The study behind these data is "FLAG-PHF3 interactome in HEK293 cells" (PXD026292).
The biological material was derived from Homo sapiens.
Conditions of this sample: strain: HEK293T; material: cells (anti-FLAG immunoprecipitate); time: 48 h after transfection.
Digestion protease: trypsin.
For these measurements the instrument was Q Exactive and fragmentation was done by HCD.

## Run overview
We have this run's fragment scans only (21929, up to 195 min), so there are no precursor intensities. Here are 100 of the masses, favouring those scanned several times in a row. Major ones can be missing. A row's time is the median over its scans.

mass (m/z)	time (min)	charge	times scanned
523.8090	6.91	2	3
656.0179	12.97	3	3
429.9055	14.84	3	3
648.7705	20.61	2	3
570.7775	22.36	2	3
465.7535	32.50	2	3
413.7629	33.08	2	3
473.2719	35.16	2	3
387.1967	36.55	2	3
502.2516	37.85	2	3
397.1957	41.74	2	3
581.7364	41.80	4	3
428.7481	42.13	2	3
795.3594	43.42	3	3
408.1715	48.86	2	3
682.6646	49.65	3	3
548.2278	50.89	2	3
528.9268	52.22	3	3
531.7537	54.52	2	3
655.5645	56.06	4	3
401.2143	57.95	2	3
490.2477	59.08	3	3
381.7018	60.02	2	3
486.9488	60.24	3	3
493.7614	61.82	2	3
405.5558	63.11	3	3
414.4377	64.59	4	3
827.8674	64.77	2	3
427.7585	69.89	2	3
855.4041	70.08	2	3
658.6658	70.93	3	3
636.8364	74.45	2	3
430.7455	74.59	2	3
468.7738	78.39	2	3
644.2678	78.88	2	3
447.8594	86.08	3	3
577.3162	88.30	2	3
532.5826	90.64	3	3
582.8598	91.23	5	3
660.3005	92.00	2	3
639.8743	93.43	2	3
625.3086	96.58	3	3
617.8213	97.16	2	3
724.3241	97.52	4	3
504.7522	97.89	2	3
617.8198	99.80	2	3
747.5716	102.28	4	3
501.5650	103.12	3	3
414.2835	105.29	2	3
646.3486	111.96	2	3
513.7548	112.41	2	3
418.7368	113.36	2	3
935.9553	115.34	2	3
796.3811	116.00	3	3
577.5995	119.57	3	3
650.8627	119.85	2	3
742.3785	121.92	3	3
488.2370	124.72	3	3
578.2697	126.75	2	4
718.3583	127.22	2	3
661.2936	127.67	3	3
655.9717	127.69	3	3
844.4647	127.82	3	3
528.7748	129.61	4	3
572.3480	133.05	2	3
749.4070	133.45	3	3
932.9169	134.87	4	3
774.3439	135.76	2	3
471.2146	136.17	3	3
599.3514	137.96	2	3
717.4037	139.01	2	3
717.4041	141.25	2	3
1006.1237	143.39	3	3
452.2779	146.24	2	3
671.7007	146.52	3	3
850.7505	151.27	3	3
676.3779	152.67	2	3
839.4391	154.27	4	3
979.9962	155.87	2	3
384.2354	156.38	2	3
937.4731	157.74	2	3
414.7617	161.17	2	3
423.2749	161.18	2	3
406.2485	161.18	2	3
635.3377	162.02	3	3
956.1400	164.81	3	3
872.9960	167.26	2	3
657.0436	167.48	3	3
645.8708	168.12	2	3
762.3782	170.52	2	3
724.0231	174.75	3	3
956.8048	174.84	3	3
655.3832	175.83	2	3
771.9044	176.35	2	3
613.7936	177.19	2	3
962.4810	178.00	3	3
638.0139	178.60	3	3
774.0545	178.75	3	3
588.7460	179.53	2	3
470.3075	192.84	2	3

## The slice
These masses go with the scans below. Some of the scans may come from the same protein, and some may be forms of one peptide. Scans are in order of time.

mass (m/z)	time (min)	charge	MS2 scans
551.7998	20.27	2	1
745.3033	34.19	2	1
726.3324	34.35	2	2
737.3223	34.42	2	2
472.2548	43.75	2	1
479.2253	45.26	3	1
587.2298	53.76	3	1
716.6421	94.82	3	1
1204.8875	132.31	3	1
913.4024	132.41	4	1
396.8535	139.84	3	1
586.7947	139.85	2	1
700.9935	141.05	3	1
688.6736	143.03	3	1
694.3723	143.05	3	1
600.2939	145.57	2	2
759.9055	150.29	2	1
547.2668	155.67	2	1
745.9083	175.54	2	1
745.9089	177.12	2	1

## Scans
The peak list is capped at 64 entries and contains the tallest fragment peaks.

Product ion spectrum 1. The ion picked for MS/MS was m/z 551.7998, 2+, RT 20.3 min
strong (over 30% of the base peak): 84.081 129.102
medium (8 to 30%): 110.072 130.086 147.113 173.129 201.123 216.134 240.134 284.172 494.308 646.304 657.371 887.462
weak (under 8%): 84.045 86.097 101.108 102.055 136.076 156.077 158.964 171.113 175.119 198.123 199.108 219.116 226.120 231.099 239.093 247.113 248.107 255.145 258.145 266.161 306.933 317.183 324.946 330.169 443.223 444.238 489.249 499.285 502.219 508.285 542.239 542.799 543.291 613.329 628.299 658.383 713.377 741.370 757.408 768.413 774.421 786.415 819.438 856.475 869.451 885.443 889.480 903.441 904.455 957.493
Peptide call: SKTEYPLHK (99%)
Source protein: Rabankyrin-5 (ANKFY1, Q9P2R3)
Identified fragments:
147.11	y1
284.17	y2
494.31	y4
657.37	y5
786.42	y6
887.46	y7
444.24	y7++
508.29	y8++
216.13	b2
317.18	b3
129.10	y1-H2O
130.09	y1-NH3
266.16	y2-H2O
869.45	y7-H2O
198.12	b2-H2O
199.11	b2-NH3
542.80	precursor-H2O++
543.29	precursor-NH3++
84.05	immonium E-H2O
84.08	immonium K-NH3
86.10	immonium L/I
101.11	immonium K
102.06	immonium E
110.07	immonium H
136.08	immonium Y

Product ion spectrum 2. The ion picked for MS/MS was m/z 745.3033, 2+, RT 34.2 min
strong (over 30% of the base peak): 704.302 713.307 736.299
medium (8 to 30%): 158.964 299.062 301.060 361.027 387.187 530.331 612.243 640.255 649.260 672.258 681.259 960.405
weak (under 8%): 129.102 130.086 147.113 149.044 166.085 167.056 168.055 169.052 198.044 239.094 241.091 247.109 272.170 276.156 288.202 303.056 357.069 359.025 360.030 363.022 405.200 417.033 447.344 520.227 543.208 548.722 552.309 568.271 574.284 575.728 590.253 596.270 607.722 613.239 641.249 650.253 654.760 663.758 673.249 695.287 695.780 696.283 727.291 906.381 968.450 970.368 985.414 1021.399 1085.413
Peptide call: VM[+15.9949]EEEGLKDEEK + a calcium ion in place of two protons (+37.947 Da) (site open) (90%)
Source protein: Serine/threonine-protein kinase 38 (STK38, Q15208)
Identified fragments:
147.11	y1
276.16	y2
405.20	y3
520.23	y4
985.41	y8
695.78	y11++
247.11	b2
970.37	b8
1085.41	b9
543.21	b9++
607.72	b10++
672.26	b11++
129.10	y1-H2O
130.09	y1-NH3
387.19	y3-H2O
548.72	y9-H2O++
613.24	y10-H2O++
713.31	precursor-CH4SO++
736.30	precursor-H2O++
696.28	y11++ iso1

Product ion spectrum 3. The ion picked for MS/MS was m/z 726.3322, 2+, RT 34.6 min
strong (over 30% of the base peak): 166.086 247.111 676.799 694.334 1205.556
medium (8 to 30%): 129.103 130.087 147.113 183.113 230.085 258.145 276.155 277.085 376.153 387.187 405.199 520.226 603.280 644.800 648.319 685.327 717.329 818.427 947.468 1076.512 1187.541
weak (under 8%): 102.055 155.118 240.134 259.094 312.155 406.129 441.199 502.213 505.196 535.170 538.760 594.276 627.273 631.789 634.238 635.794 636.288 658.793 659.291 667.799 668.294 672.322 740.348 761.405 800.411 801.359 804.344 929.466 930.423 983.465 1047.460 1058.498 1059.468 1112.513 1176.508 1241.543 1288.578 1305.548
Compared with scan 2, this peptide measures about 37.94 Da lighter. Recurring here: scan 2's b2, y1, y2, y3 and y4. Moved by the same mass, divided by the ion's charge: that scan's b9 to 1047.46, y8 to 947.47, y11++ to 676.80.
Peptide call: VM[+15.9949]EEEGLKDEEK (99%)
Source protein: Serine/threonine-protein kinase 38 (STK38, Q15208)
Identified fragments:
147.11	y1
276.16	y2
405.20	y3
520.23	y4
648.32	y5
761.41	y6
818.43	y7
947.47	y8
1076.51	y9
538.76	y9++
1205.56	y10
603.28	y10++
676.80	y11++
247.11	b2
376.15	b3
505.20	b4
634.24	b5
804.34	b7
1047.46	b9
1176.51	b10
1305.55	b11
129.10	y1-H2O
130.09	y1-NH3
258.15	y2-H2O
387.19	y3-H2O
502.21	y4-H2O
800.41	y7-H2O
929.47	y8-H2O
1058.50	y9-H2O
1187.54	y10-H2O
594.28	y10-H2O++
644.80	y11-CH4SO++
667.80	y11-H2O++
183.11	b2-CH4SO
312.16	b3-CH4SO
441.20	b4-CH4SO
740.35	b7-CH4SO
983.47	b9-CH4SO
1112.51	b10-CH4SO
694.33	precursor-CH4SO++
717.33	precursor-H2O++
259.09	int. EE
277.09	int. M[+15.9949]E
406.13	int. M[+15.9949]EE
535.17	int. M[+15.9949]EEE
102.06	immonium E

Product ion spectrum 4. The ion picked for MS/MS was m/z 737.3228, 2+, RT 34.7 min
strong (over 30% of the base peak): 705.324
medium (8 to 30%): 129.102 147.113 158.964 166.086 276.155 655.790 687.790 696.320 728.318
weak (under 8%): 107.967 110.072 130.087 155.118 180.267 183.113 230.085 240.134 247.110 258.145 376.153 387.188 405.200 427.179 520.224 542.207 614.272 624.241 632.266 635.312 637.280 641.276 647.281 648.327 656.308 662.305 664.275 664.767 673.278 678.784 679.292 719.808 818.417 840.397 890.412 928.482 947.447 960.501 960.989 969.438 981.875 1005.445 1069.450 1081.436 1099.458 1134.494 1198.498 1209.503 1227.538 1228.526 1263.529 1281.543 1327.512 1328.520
Against scan 3, the neutral mass is about 21.98 Da heavier. Recurring here: that scan's b2, b3, y1, y2, y3, y4, y5 and y7. Moved by the same mass: scan 3's b9 to 1069.45, b10 to 1198.50, b11 to 1327.51, y8 to 969.44, y10 to 1227.54.
Peptide call: VM[+15.9949]EEEGLKDEEK, carrying a sodium ion in place of a proton (+21.982 Da) at an undetermined site (90%)
Source protein: Serine/threonine-protein kinase 38 (STK38, Q15208)
Identified fragments:
147.11	y1
276.16	y2
405.20	y3
520.22	y4
648.33	y5
818.42	y7
969.44	y8
1227.54	y10
614.27	y10++
687.79	y11++
247.11	b2
376.15	b3
1069.45	b9
1198.50	b10
1327.51	b11
664.28	b11++
129.10	y1-H2O
130.09	y1-NH3
258.15	y2-H2O
387.19	y3-H2O
1209.50	y10-H2O
655.79	y11-CH4SO++
678.78	y11-H2O++
183.11	b2-CH4SO
1005.45	b9-CH4SO
1134.49	b10-CH4SO
1263.53	b11-CH4SO
705.32	precursor-CH4SO++
728.32	precursor-H2O++
679.29	y11-H2O++ iso1
1328.52	b11 iso1

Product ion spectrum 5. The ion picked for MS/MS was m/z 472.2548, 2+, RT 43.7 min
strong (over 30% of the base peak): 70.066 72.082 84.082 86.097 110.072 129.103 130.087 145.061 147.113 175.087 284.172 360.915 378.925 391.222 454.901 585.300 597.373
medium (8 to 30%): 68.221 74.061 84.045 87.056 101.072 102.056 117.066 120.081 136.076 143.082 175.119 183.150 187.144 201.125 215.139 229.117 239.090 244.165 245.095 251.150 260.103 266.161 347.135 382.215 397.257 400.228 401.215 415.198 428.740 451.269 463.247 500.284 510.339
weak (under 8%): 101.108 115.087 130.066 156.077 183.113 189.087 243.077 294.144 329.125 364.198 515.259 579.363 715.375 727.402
Peptide call: SGW[+15.9949]SLLHK (90%)
Source protein: Rabankyrin-5 (ANKFY1, Q9P2R3)
Identified fragments:
147.11	y1
284.17	y2
397.26	y3
510.34	y4
597.37	y5
400.23	y6++
428.74	y7++
145.06	b2
347.14	b3
129.10	y1-H2O
130.09	y1-NH3
266.16	y2-H2O
579.36	y5-H2O
391.22	y6-H2O++
329.13	b3-H2O
117.07	a2
463.25	precursor-H2O++
451.27	int. SLLH
84.08	immonium K-NH3
86.10	immonium L/I
101.11	immonium K
110.07	immonium H

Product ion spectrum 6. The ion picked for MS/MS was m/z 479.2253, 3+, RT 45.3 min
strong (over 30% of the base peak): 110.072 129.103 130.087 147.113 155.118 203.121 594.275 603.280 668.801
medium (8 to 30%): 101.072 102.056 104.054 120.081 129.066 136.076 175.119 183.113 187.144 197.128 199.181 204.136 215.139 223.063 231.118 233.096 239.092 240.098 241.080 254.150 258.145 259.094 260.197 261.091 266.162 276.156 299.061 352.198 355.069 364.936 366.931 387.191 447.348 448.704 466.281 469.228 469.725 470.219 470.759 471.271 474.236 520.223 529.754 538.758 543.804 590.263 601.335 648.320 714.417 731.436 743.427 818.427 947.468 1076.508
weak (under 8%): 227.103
Compared with scan 3, this peptide measures about 16.00 Da lighter. The peaks in common include scan 3's y2, y4, y5, y7, y8, y9, y9++ and y10++. Moved by the same mass, divided by the ion's charge: that scan's b2 to 231.12, y11++ to 668.80.
Peptide call: VMEEEGLKDEEK (99%)
Source protein: Serine/threonine-protein kinase 38 (STK38, Q15208)
Identified fragments:
147.11	y1
276.16	y2
520.22	y4
648.32	y5
818.43	y7
947.47	y8
474.24	y8++
1076.51	y9
538.76	y9++
603.28	y10++
668.80	y11++
231.12	b2
129.10	y1-H2O
130.09	y1-NH3
258.15	y2-H2O
387.19	y3-H2O
529.75	y9-H2O++
594.28	y10-H2O++
203.12	a2
102.06	immonium E
104.05	immonium M

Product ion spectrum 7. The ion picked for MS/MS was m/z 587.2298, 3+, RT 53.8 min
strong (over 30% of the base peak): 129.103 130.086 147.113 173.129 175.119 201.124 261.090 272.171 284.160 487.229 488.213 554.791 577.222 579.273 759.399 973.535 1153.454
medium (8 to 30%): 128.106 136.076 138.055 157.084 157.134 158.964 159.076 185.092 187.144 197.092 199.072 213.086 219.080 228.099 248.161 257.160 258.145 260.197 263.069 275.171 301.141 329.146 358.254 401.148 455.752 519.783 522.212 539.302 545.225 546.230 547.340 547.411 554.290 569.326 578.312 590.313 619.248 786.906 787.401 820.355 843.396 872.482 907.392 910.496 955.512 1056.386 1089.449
Peptide call: [+42.0106]-AM[+15.9949]TGSTPC[+45.9877]SSM[+15.9949]SNHTK (90%)
Source protein: Serine/threonine-protein kinase 38 (STK38, Q15208)
Identified fragments:
147.11	y1
248.16	y2
820.36	y7
907.39	y8
1056.39	y9
1153.45	y10
577.22	y10++
261.09	b2
129.10	y1-H2O
130.09	y1-NH3
843.40	y8-CH4SO
1089.45	y10-CH4SO
545.23	y10-CH4SO++
197.09	b2-CH4SO
401.15	b4-H2O

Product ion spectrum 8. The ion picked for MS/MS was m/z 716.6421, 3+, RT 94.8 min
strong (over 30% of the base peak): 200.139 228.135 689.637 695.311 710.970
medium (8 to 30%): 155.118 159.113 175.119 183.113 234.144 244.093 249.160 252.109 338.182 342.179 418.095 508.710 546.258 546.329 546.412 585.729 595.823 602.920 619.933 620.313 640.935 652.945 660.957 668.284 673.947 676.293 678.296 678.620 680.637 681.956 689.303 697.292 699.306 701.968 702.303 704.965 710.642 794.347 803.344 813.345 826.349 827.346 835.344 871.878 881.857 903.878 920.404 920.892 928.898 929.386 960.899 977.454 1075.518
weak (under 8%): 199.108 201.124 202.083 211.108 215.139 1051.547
Peptide call: none found

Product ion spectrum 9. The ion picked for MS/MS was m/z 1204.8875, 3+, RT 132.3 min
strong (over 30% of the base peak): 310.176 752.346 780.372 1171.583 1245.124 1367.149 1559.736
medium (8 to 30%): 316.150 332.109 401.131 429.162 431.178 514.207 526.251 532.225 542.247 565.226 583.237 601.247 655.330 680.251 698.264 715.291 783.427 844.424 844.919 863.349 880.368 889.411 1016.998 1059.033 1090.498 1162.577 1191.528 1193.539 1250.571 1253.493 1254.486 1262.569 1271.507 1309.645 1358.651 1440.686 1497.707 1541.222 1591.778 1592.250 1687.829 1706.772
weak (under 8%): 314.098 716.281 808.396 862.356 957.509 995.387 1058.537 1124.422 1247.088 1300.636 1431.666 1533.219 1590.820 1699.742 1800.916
Peptide call: SIDDTSNFDEFPESDILKPTVATSNHPETDYK (99%)
Source protein: Serine/threonine-protein kinase 38 (STK38, Q15208)
Identified fragments:
310.18	y2
526.25	y4
752.35	y6
889.41	y7
1191.53	y10
1262.57	y11
1559.74	y14
780.37	y14++
1687.83	y15
844.42	y15++
1800.92	y16
957.51	y17++
1058.54	y19++
1171.58	y21++
1245.12	y22++
1309.65	y23++
1367.15	y24++
1440.69	y25++
1497.71	y26++
1541.22	y27++
1706.77	y30++
316.15	b3
431.18	b4
532.23	b5
880.37	b8
995.39	b9
1271.51	b11
1162.58	y21-H2O++
1300.64	y23-H2O++
601.25	b6-H2O
715.29	b7-H2O
716.28	b7-NH3
862.36	b8-H2O
863.35	b8-NH3
1253.49	b11-H2O
1254.49	b11-NH3
314.10	int. DDT-H2O
332.11	int. DDT
429.16	int. PESD
542.25	int. PESDI
655.33	int. PESDIL
844.92	y15++ iso1
1059.03	y19++ iso1

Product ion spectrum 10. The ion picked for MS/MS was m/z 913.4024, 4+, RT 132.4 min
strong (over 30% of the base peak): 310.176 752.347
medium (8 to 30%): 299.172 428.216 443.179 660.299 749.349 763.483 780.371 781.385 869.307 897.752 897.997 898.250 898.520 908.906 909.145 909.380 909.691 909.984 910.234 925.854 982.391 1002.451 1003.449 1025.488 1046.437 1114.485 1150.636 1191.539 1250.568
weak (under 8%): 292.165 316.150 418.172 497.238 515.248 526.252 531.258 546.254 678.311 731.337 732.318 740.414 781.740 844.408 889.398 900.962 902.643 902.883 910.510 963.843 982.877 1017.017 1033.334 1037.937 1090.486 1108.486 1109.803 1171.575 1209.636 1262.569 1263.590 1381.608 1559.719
Peptide call: SIDDTSNFDEFPESDILKPTVATSNHPETDYK plus a calcium ion in place of two protons (+37.947 Da), site not determined (40%)
Source protein: Serine/threonine-protein kinase 38 (STK38, Q15208), if the peptide is right
Identified fragments:
310.18	y2
526.25	y4
752.35	y6
889.40	y7
1003.45	y8
1090.49	y9
1191.54	y10
1262.57	y11
1559.72	y14
780.37	y14++
844.41	y15++
900.96	y16++
1171.58	y21++
781.39	y21+++
316.15	b3
1033.33	b9
1046.44	b18++
1381.61	b25++
1114.49	b30+++
292.17	y2-H2O
1037.94	b18-NH3++
908.91	precursor-H2O++++
909.15	precursor-NH3++++
443.18	int. PETD

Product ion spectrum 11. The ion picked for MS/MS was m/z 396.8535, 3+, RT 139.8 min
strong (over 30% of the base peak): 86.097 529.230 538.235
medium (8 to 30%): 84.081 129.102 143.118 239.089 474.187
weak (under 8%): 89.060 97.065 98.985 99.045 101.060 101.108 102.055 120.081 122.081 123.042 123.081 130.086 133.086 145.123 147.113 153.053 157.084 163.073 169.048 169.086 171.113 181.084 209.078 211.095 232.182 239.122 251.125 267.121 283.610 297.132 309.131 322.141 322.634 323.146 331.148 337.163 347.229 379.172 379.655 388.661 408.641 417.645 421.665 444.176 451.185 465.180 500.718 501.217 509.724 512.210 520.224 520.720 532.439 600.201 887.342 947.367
Peptide call: LGLEDFESLK and a calcium ion in place of two protons (+37.947 Da), position not fixed by the fragments (90%)
Source protein: Serine/threonine-protein kinase 38 (STK38, Q15208)
Identified fragments:
147.11	y1
347.23	y3
331.15	y5++
388.66	y6++
509.72	y8++
538.24	y9++
171.11	b2
129.10	y1-H2O
130.09	y1-NH3
322.14	y5-H2O++
322.63	y5-NH3++
379.66	y6-H2O++
887.34	y7-H2O
444.18	y7-H2O++
500.72	y8-H2O++
529.23	y9-H2O++
143.12	a2
84.08	immonium K-NH3
86.10	immonium L/I
101.11	immonium K
102.06	immonium E
120.08	immonium F
501.22	y8-H2O++ iso1

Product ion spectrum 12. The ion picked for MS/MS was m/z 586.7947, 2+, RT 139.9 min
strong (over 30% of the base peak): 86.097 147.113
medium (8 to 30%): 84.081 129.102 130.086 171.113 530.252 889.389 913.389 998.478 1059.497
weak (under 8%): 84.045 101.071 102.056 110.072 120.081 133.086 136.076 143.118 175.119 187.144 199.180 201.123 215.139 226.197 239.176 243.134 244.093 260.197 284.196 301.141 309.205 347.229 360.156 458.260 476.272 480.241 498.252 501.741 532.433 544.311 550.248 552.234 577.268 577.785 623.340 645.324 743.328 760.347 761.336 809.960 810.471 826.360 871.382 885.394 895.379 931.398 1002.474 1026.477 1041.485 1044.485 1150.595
Relative to scan 11, the neutral mass is about 15.96 Da lighter. The peaks in common include scan 11's b2, y1 and y3. Shifted by that mass, divided by the ion's charge: that scan's y8++ to 501.74, y9++ to 530.25.
Peptide call: LGLEDFESLK with a sodium ion in place of a proton (+21.982 Da) (unlocalised) (90%)
Source protein: Serine/threonine-protein kinase 38 (STK38, Q15208)
Identified fragments:
147.11	y1
260.20	y2
347.23	y3
476.27	y4
623.34	y5
889.39	y7
1002.47	y8
501.74	y8++
1059.50	y9
530.25	y9++
171.11	b2
284.20	b3
550.25	b5
826.36	b7
913.39	b8
1026.48	b9
129.10	y1-H2O
130.09	y1-NH3
458.26	y4-H2O
871.38	y7-H2O
1041.49	y9-H2O
895.38	b8-H2O
143.12	a2
885.39	a8
998.48	a9
577.79	precursor-H2O++
201.12	int. SL
84.05	immonium E-H2O
84.08	immonium K-NH3
86.10	immonium L/I
102.06	immonium E
120.08	immonium F

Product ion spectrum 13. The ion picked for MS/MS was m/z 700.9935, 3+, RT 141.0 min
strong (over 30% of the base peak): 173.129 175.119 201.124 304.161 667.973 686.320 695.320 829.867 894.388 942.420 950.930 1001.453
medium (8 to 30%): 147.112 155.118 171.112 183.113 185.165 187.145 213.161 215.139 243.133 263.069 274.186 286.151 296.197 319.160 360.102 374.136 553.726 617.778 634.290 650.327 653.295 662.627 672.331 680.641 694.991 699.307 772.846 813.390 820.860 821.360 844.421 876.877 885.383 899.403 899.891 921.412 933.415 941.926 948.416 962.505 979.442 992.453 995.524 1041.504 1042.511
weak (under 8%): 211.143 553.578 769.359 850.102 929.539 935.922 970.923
Peptide call: unknown

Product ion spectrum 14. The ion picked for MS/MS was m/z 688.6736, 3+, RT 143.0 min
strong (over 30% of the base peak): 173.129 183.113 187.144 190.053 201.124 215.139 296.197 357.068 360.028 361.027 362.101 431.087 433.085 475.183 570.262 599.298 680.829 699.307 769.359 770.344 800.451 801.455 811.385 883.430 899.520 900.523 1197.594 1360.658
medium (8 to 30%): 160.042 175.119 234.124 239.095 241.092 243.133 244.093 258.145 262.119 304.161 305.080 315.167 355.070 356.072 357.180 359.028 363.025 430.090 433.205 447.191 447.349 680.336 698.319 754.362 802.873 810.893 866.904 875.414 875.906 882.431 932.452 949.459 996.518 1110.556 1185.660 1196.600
Peptide call: VTLENFYSNLIAQ[+0.9840]HEER (95%)
Source protein: Serine/threonine-protein kinase 38 (STK38, Q15208)
Identified fragments:
175.12	y1
304.16	y2
433.21	y3
570.26	y4
699.31	y5
770.34	y6
883.43	y7
996.52	y8
1110.56	y9
1197.59	y10
599.30	y10++
1360.66	y11
680.83	y11++
754.36	y12++
811.39	y13++
875.91	y14++
932.45	y15++
201.12	b2
802.87	y13-NH3++
866.90	y14-H2O++
183.11	b2-H2O
296.20	b3-H2O
173.13	a2
187.14	int. TL-CO
215.14	int. TL
234.12	int. NF-CO
243.13	int. LE
244.09	int. EN
262.12	int. NF
315.17	int. SNL
357.18	int. LEN

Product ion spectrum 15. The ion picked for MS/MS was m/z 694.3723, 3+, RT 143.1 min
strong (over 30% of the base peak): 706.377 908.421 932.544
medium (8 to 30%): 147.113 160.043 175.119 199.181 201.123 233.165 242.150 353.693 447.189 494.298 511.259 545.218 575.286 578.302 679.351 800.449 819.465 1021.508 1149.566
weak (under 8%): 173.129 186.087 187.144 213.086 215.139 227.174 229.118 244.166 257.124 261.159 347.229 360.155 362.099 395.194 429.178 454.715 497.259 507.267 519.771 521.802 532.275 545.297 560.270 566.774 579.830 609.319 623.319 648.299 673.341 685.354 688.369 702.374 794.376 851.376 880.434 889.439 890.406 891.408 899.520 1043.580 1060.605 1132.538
Peptide call: ANALHATN[+0.9840]NLQIIPDFSLK (80%); alternatively ANALHATNN[+0.9840]LQIIPDFSLK (15%)
Localization is not certain.
Source protein: Rabankyrin-5 (ANKFY1, Q9P2R3)
Identified fragments under the best match:
147.11	y1
347.23	y3
494.30	y4
609.32	y5
706.38	y6
353.69	y6++
819.47	y7
932.54	y8
1060.61	y9
186.09	b2
257.12	b3
507.27	b5
578.30	b6
679.35	b7
794.38	b8
908.42	b9
454.72	b9++
1021.51	b10
511.26	b10++
1149.57	b11
575.29	b11++
688.37	b13++
1043.58	y9-NH3
521.80	y9-H2O++
890.41	b9-H2O
1132.54	b11-NH3
566.77	b11-NH3++
623.32	b12-NH3++
173.13	int. SL-CO
199.18	int. II-CO
201.12	int. SL
213.09	int. PD
227.17	int. II
242.15	int. LQ
360.16	int. PDF
447.19	int. PDFS
560.27	int. PDFSL

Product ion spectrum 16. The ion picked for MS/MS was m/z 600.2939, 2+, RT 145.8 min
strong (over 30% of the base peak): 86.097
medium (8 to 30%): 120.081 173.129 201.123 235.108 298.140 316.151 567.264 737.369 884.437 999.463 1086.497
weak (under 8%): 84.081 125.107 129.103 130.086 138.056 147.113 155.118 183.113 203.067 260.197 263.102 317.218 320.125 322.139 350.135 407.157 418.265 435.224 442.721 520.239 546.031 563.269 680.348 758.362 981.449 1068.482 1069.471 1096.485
Peptide call: LSDFGLC[+45.9877]TGLK (99%)
Source protein: Serine/threonine-protein kinase 38 (STK38, Q15208) (or a close relative)
Identified fragments:
147.11	y1
260.20	y2
317.22	y3
418.27	y4
567.26	y5
680.35	y6
737.37	y7
884.44	y8
442.72	y8++
999.46	y9
1086.50	y10
201.12	b2
316.15	b3
520.24	b5
129.10	y1-H2O
130.09	y1-NH3
981.45	y9-H2O
1068.48	y10-H2O
1069.47	y10-NH3
183.11	b2-H2O
298.14	b3-H2O
173.13	a2
203.07	int. SD
235.11	int. DF-CO
263.10	int. DF
320.13	int. DFG
350.14	int. SDF
407.16	int. SDFG
84.08	immonium K-NH3
86.10	immonium L/I
120.08	immonium F

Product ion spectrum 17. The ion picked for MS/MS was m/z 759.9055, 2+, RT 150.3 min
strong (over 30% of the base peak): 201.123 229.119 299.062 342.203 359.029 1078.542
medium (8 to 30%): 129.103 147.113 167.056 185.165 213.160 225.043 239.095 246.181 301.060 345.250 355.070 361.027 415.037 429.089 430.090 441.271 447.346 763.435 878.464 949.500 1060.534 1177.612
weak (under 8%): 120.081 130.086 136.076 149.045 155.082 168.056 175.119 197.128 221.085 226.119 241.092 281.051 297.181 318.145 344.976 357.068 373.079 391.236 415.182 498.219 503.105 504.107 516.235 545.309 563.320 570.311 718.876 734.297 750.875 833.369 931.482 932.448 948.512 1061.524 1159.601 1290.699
Peptide call: DILVEADSLW[+31.9898]VVK (90%)
Source protein: Serine/threonine-protein kinase 38 (STK38, Q15208)
Identified fragments:
147.11	y1
246.18	y2
345.25	y3
563.32	y4
763.44	y6
878.46	y7
949.50	y8
1078.54	y9
1177.61	y10
1290.70	y11
229.12	b2
342.20	b3
441.27	b4
570.31	b5
129.10	y1-H2O
130.09	y1-NH3
545.31	y4-H2O
931.48	y8-H2O
1060.53	y9-H2O
1061.52	y9-NH3
1159.60	y10-H2O
201.12	a2
185.17	int. LV-CO
213.16	int. LV
318.15	int. W[+31.9898]V
415.18	int. VEAD

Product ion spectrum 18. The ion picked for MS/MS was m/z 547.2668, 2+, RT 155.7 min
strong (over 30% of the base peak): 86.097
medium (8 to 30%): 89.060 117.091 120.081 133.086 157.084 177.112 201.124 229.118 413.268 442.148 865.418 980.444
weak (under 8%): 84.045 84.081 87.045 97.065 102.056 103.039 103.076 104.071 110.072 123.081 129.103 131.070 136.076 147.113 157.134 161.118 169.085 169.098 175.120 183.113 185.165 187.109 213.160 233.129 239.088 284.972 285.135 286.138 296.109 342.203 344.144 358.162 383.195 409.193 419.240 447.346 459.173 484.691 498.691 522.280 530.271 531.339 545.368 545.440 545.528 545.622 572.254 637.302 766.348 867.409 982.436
Peptide call: IDVEDILC[+45.9877]K (99%)
Source protein: TBC1 domain family member 15 (TBC1D15, Q8TC07)
Identified fragments:
147.11	y1
296.11	y2
409.19	y3
522.28	y4
637.30	y5
766.35	y6
865.42	y7
980.44	y8
229.12	b2
572.25	b5
129.10	y1-H2O
201.12	a2
342.20	int. DIL
344.14	int. DVE
358.16	int. EDI
459.17	int. DVED
84.05	immonium E-H2O
84.08	immonium K-NH3
86.10	immonium L/I
102.06	immonium E

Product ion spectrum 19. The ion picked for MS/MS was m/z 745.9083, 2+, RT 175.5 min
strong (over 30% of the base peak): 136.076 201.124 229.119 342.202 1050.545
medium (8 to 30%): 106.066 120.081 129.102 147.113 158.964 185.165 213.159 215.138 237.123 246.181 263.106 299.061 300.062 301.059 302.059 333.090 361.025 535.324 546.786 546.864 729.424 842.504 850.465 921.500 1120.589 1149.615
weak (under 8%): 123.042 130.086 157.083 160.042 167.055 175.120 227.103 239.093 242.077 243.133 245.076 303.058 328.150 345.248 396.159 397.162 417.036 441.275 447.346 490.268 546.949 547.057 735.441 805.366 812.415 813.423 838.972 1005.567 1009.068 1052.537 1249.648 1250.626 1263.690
Against scan 17, the neutral mass is about 27.99 Da lighter. Recurring here: scan 17's b2, b3, b4, y1, y2 and y3. Moved by the same mass: scan 17's y4 to 535.32, y6 to 735.44, y7 to 850.47, y8 to 921.50, y9 to 1050.55.
Peptide call: DILVEADSLW[+3.9949]VVK (90%)
Source protein: Serine/threonine-protein kinase 38 (STK38, Q15208)
Identified fragments:
147.11	y1
246.18	y2
345.25	y3
535.32	y4
735.44	y6
850.47	y7
921.50	y8
1050.55	y9
1149.62	y10
229.12	b2
342.20	b3
441.28	b4
129.10	y1-H2O
130.09	y1-NH3
201.12	a2
185.17	int. LV-CO
213.16	int. LV
490.27	int. SLW[+3.9949]V

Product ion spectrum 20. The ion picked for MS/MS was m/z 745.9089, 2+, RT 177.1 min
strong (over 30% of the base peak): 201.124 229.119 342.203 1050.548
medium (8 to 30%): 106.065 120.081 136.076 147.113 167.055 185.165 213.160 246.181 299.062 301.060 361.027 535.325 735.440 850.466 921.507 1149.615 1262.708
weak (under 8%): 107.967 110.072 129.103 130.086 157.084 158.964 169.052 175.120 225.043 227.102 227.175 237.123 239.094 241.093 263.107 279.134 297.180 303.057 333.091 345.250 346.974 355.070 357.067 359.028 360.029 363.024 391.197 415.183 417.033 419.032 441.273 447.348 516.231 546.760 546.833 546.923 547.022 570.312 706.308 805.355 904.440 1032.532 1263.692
The same precursor as scan 19, but 2 min later. Shared peaks include scan 19's y2, y3, y4, y6, y7, y8, y9 and y10.
Peptide call: DILVEADSLW[+3.9949]VVK (90%)
Source protein: Serine/threonine-protein kinase 38 (STK38, Q15208)
Identified fragments:
147.11	y1
246.18	y2
345.25	y3
535.33	y4
735.44	y6
850.47	y7
921.51	y8
1050.55	y9
1149.62	y10
1262.71	y11
229.12	b2
342.20	b3
441.27	b4
570.31	b5
129.10	y1-H2O
130.09	y1-NH3
1032.53	y9-H2O
201.12	a2
185.17	int. LV-CO
213.16	int. LV
227.18	int. IL
391.20	int. SLW[+3.9949]
415.18	int. VEAD

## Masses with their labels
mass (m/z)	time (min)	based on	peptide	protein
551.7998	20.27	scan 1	SKTEYPLHK	ANKFY1
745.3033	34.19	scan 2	VM[+15.9949]EEEGLKDEEK with a calcium ion in place of two protons (+37.947 Da) (unlocalised)	STK38
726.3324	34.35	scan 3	VM[+15.9949]EEEGLKDEEK	STK38
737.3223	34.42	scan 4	VM[+15.9949]EEEGLKDEEK + a sodium ion in place of a proton (+21.982 Da) (site open)	STK38
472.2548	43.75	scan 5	SGW[+15.9949]SLLHK	ANKFY1
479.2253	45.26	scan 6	VMEEEGLKDEEK	STK38
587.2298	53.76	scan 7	[+42.0106]-AM[+15.9949]TGSTPC[+45.9877]SSM[+15.9949]SNHTK	STK38
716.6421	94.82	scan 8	not assigned	-
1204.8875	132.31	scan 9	SIDDTSNFDEFPESDILKPTVATSNHPETDYK	STK38
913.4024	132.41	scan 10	SIDDTSNFDEFPESDILKPTVATSNHPETDYK with a calcium ion in place of two protons (+37.947 Da) (unlocalised) (only a guess)	STK38, if the peptide is right
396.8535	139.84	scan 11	LGLEDFESLK and a calcium ion in place of two protons (+37.947 Da), position not fixed by the fragments	STK38
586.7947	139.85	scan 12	LGLEDFESLK + a sodium ion in place of a proton (+21.982 Da) (site open)	STK38
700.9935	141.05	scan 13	not assigned	-
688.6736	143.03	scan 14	VTLENFYSNLIAQ[+0.9840]HEER	STK38
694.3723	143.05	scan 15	ANALHATN[+0.9840]NLQIIPDFSLK (site uncertain)	ANKFY1
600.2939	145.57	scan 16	LSDFGLC[+45.9877]TGLK	STK38 (or a close relative)
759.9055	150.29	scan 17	DILVEADSLW[+31.9898]VVK	STK38
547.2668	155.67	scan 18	IDVEDILC[+45.9877]K	TBC1D15
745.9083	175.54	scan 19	DILVEADSLW[+3.9949]VVK	STK38
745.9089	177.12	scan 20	DILVEADSLW[+3.9949]VVK	STK38

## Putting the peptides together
- Scans 1, 5 and 15: 3 peptides of Rabankyrin-5 (ANKFY1, Q9P2R3). These scans cover residues 216-224, 288-295 and 567-585 of its 1169 residues.
- Scans 2, 3, 4, 6, 7, 9, 11, 12, 14, 16, 17, 19 and 20: 7 peptides of Serine/threonine-protein kinase 38 (STK38, Q15208). These scans cover residues 2-17, 25-41, 51-62, 84-93, 139-151, 228-238 and 403-434 of its 465 residues. 1 of the peptides could also come from a close relative. Scan 10 may belong here too.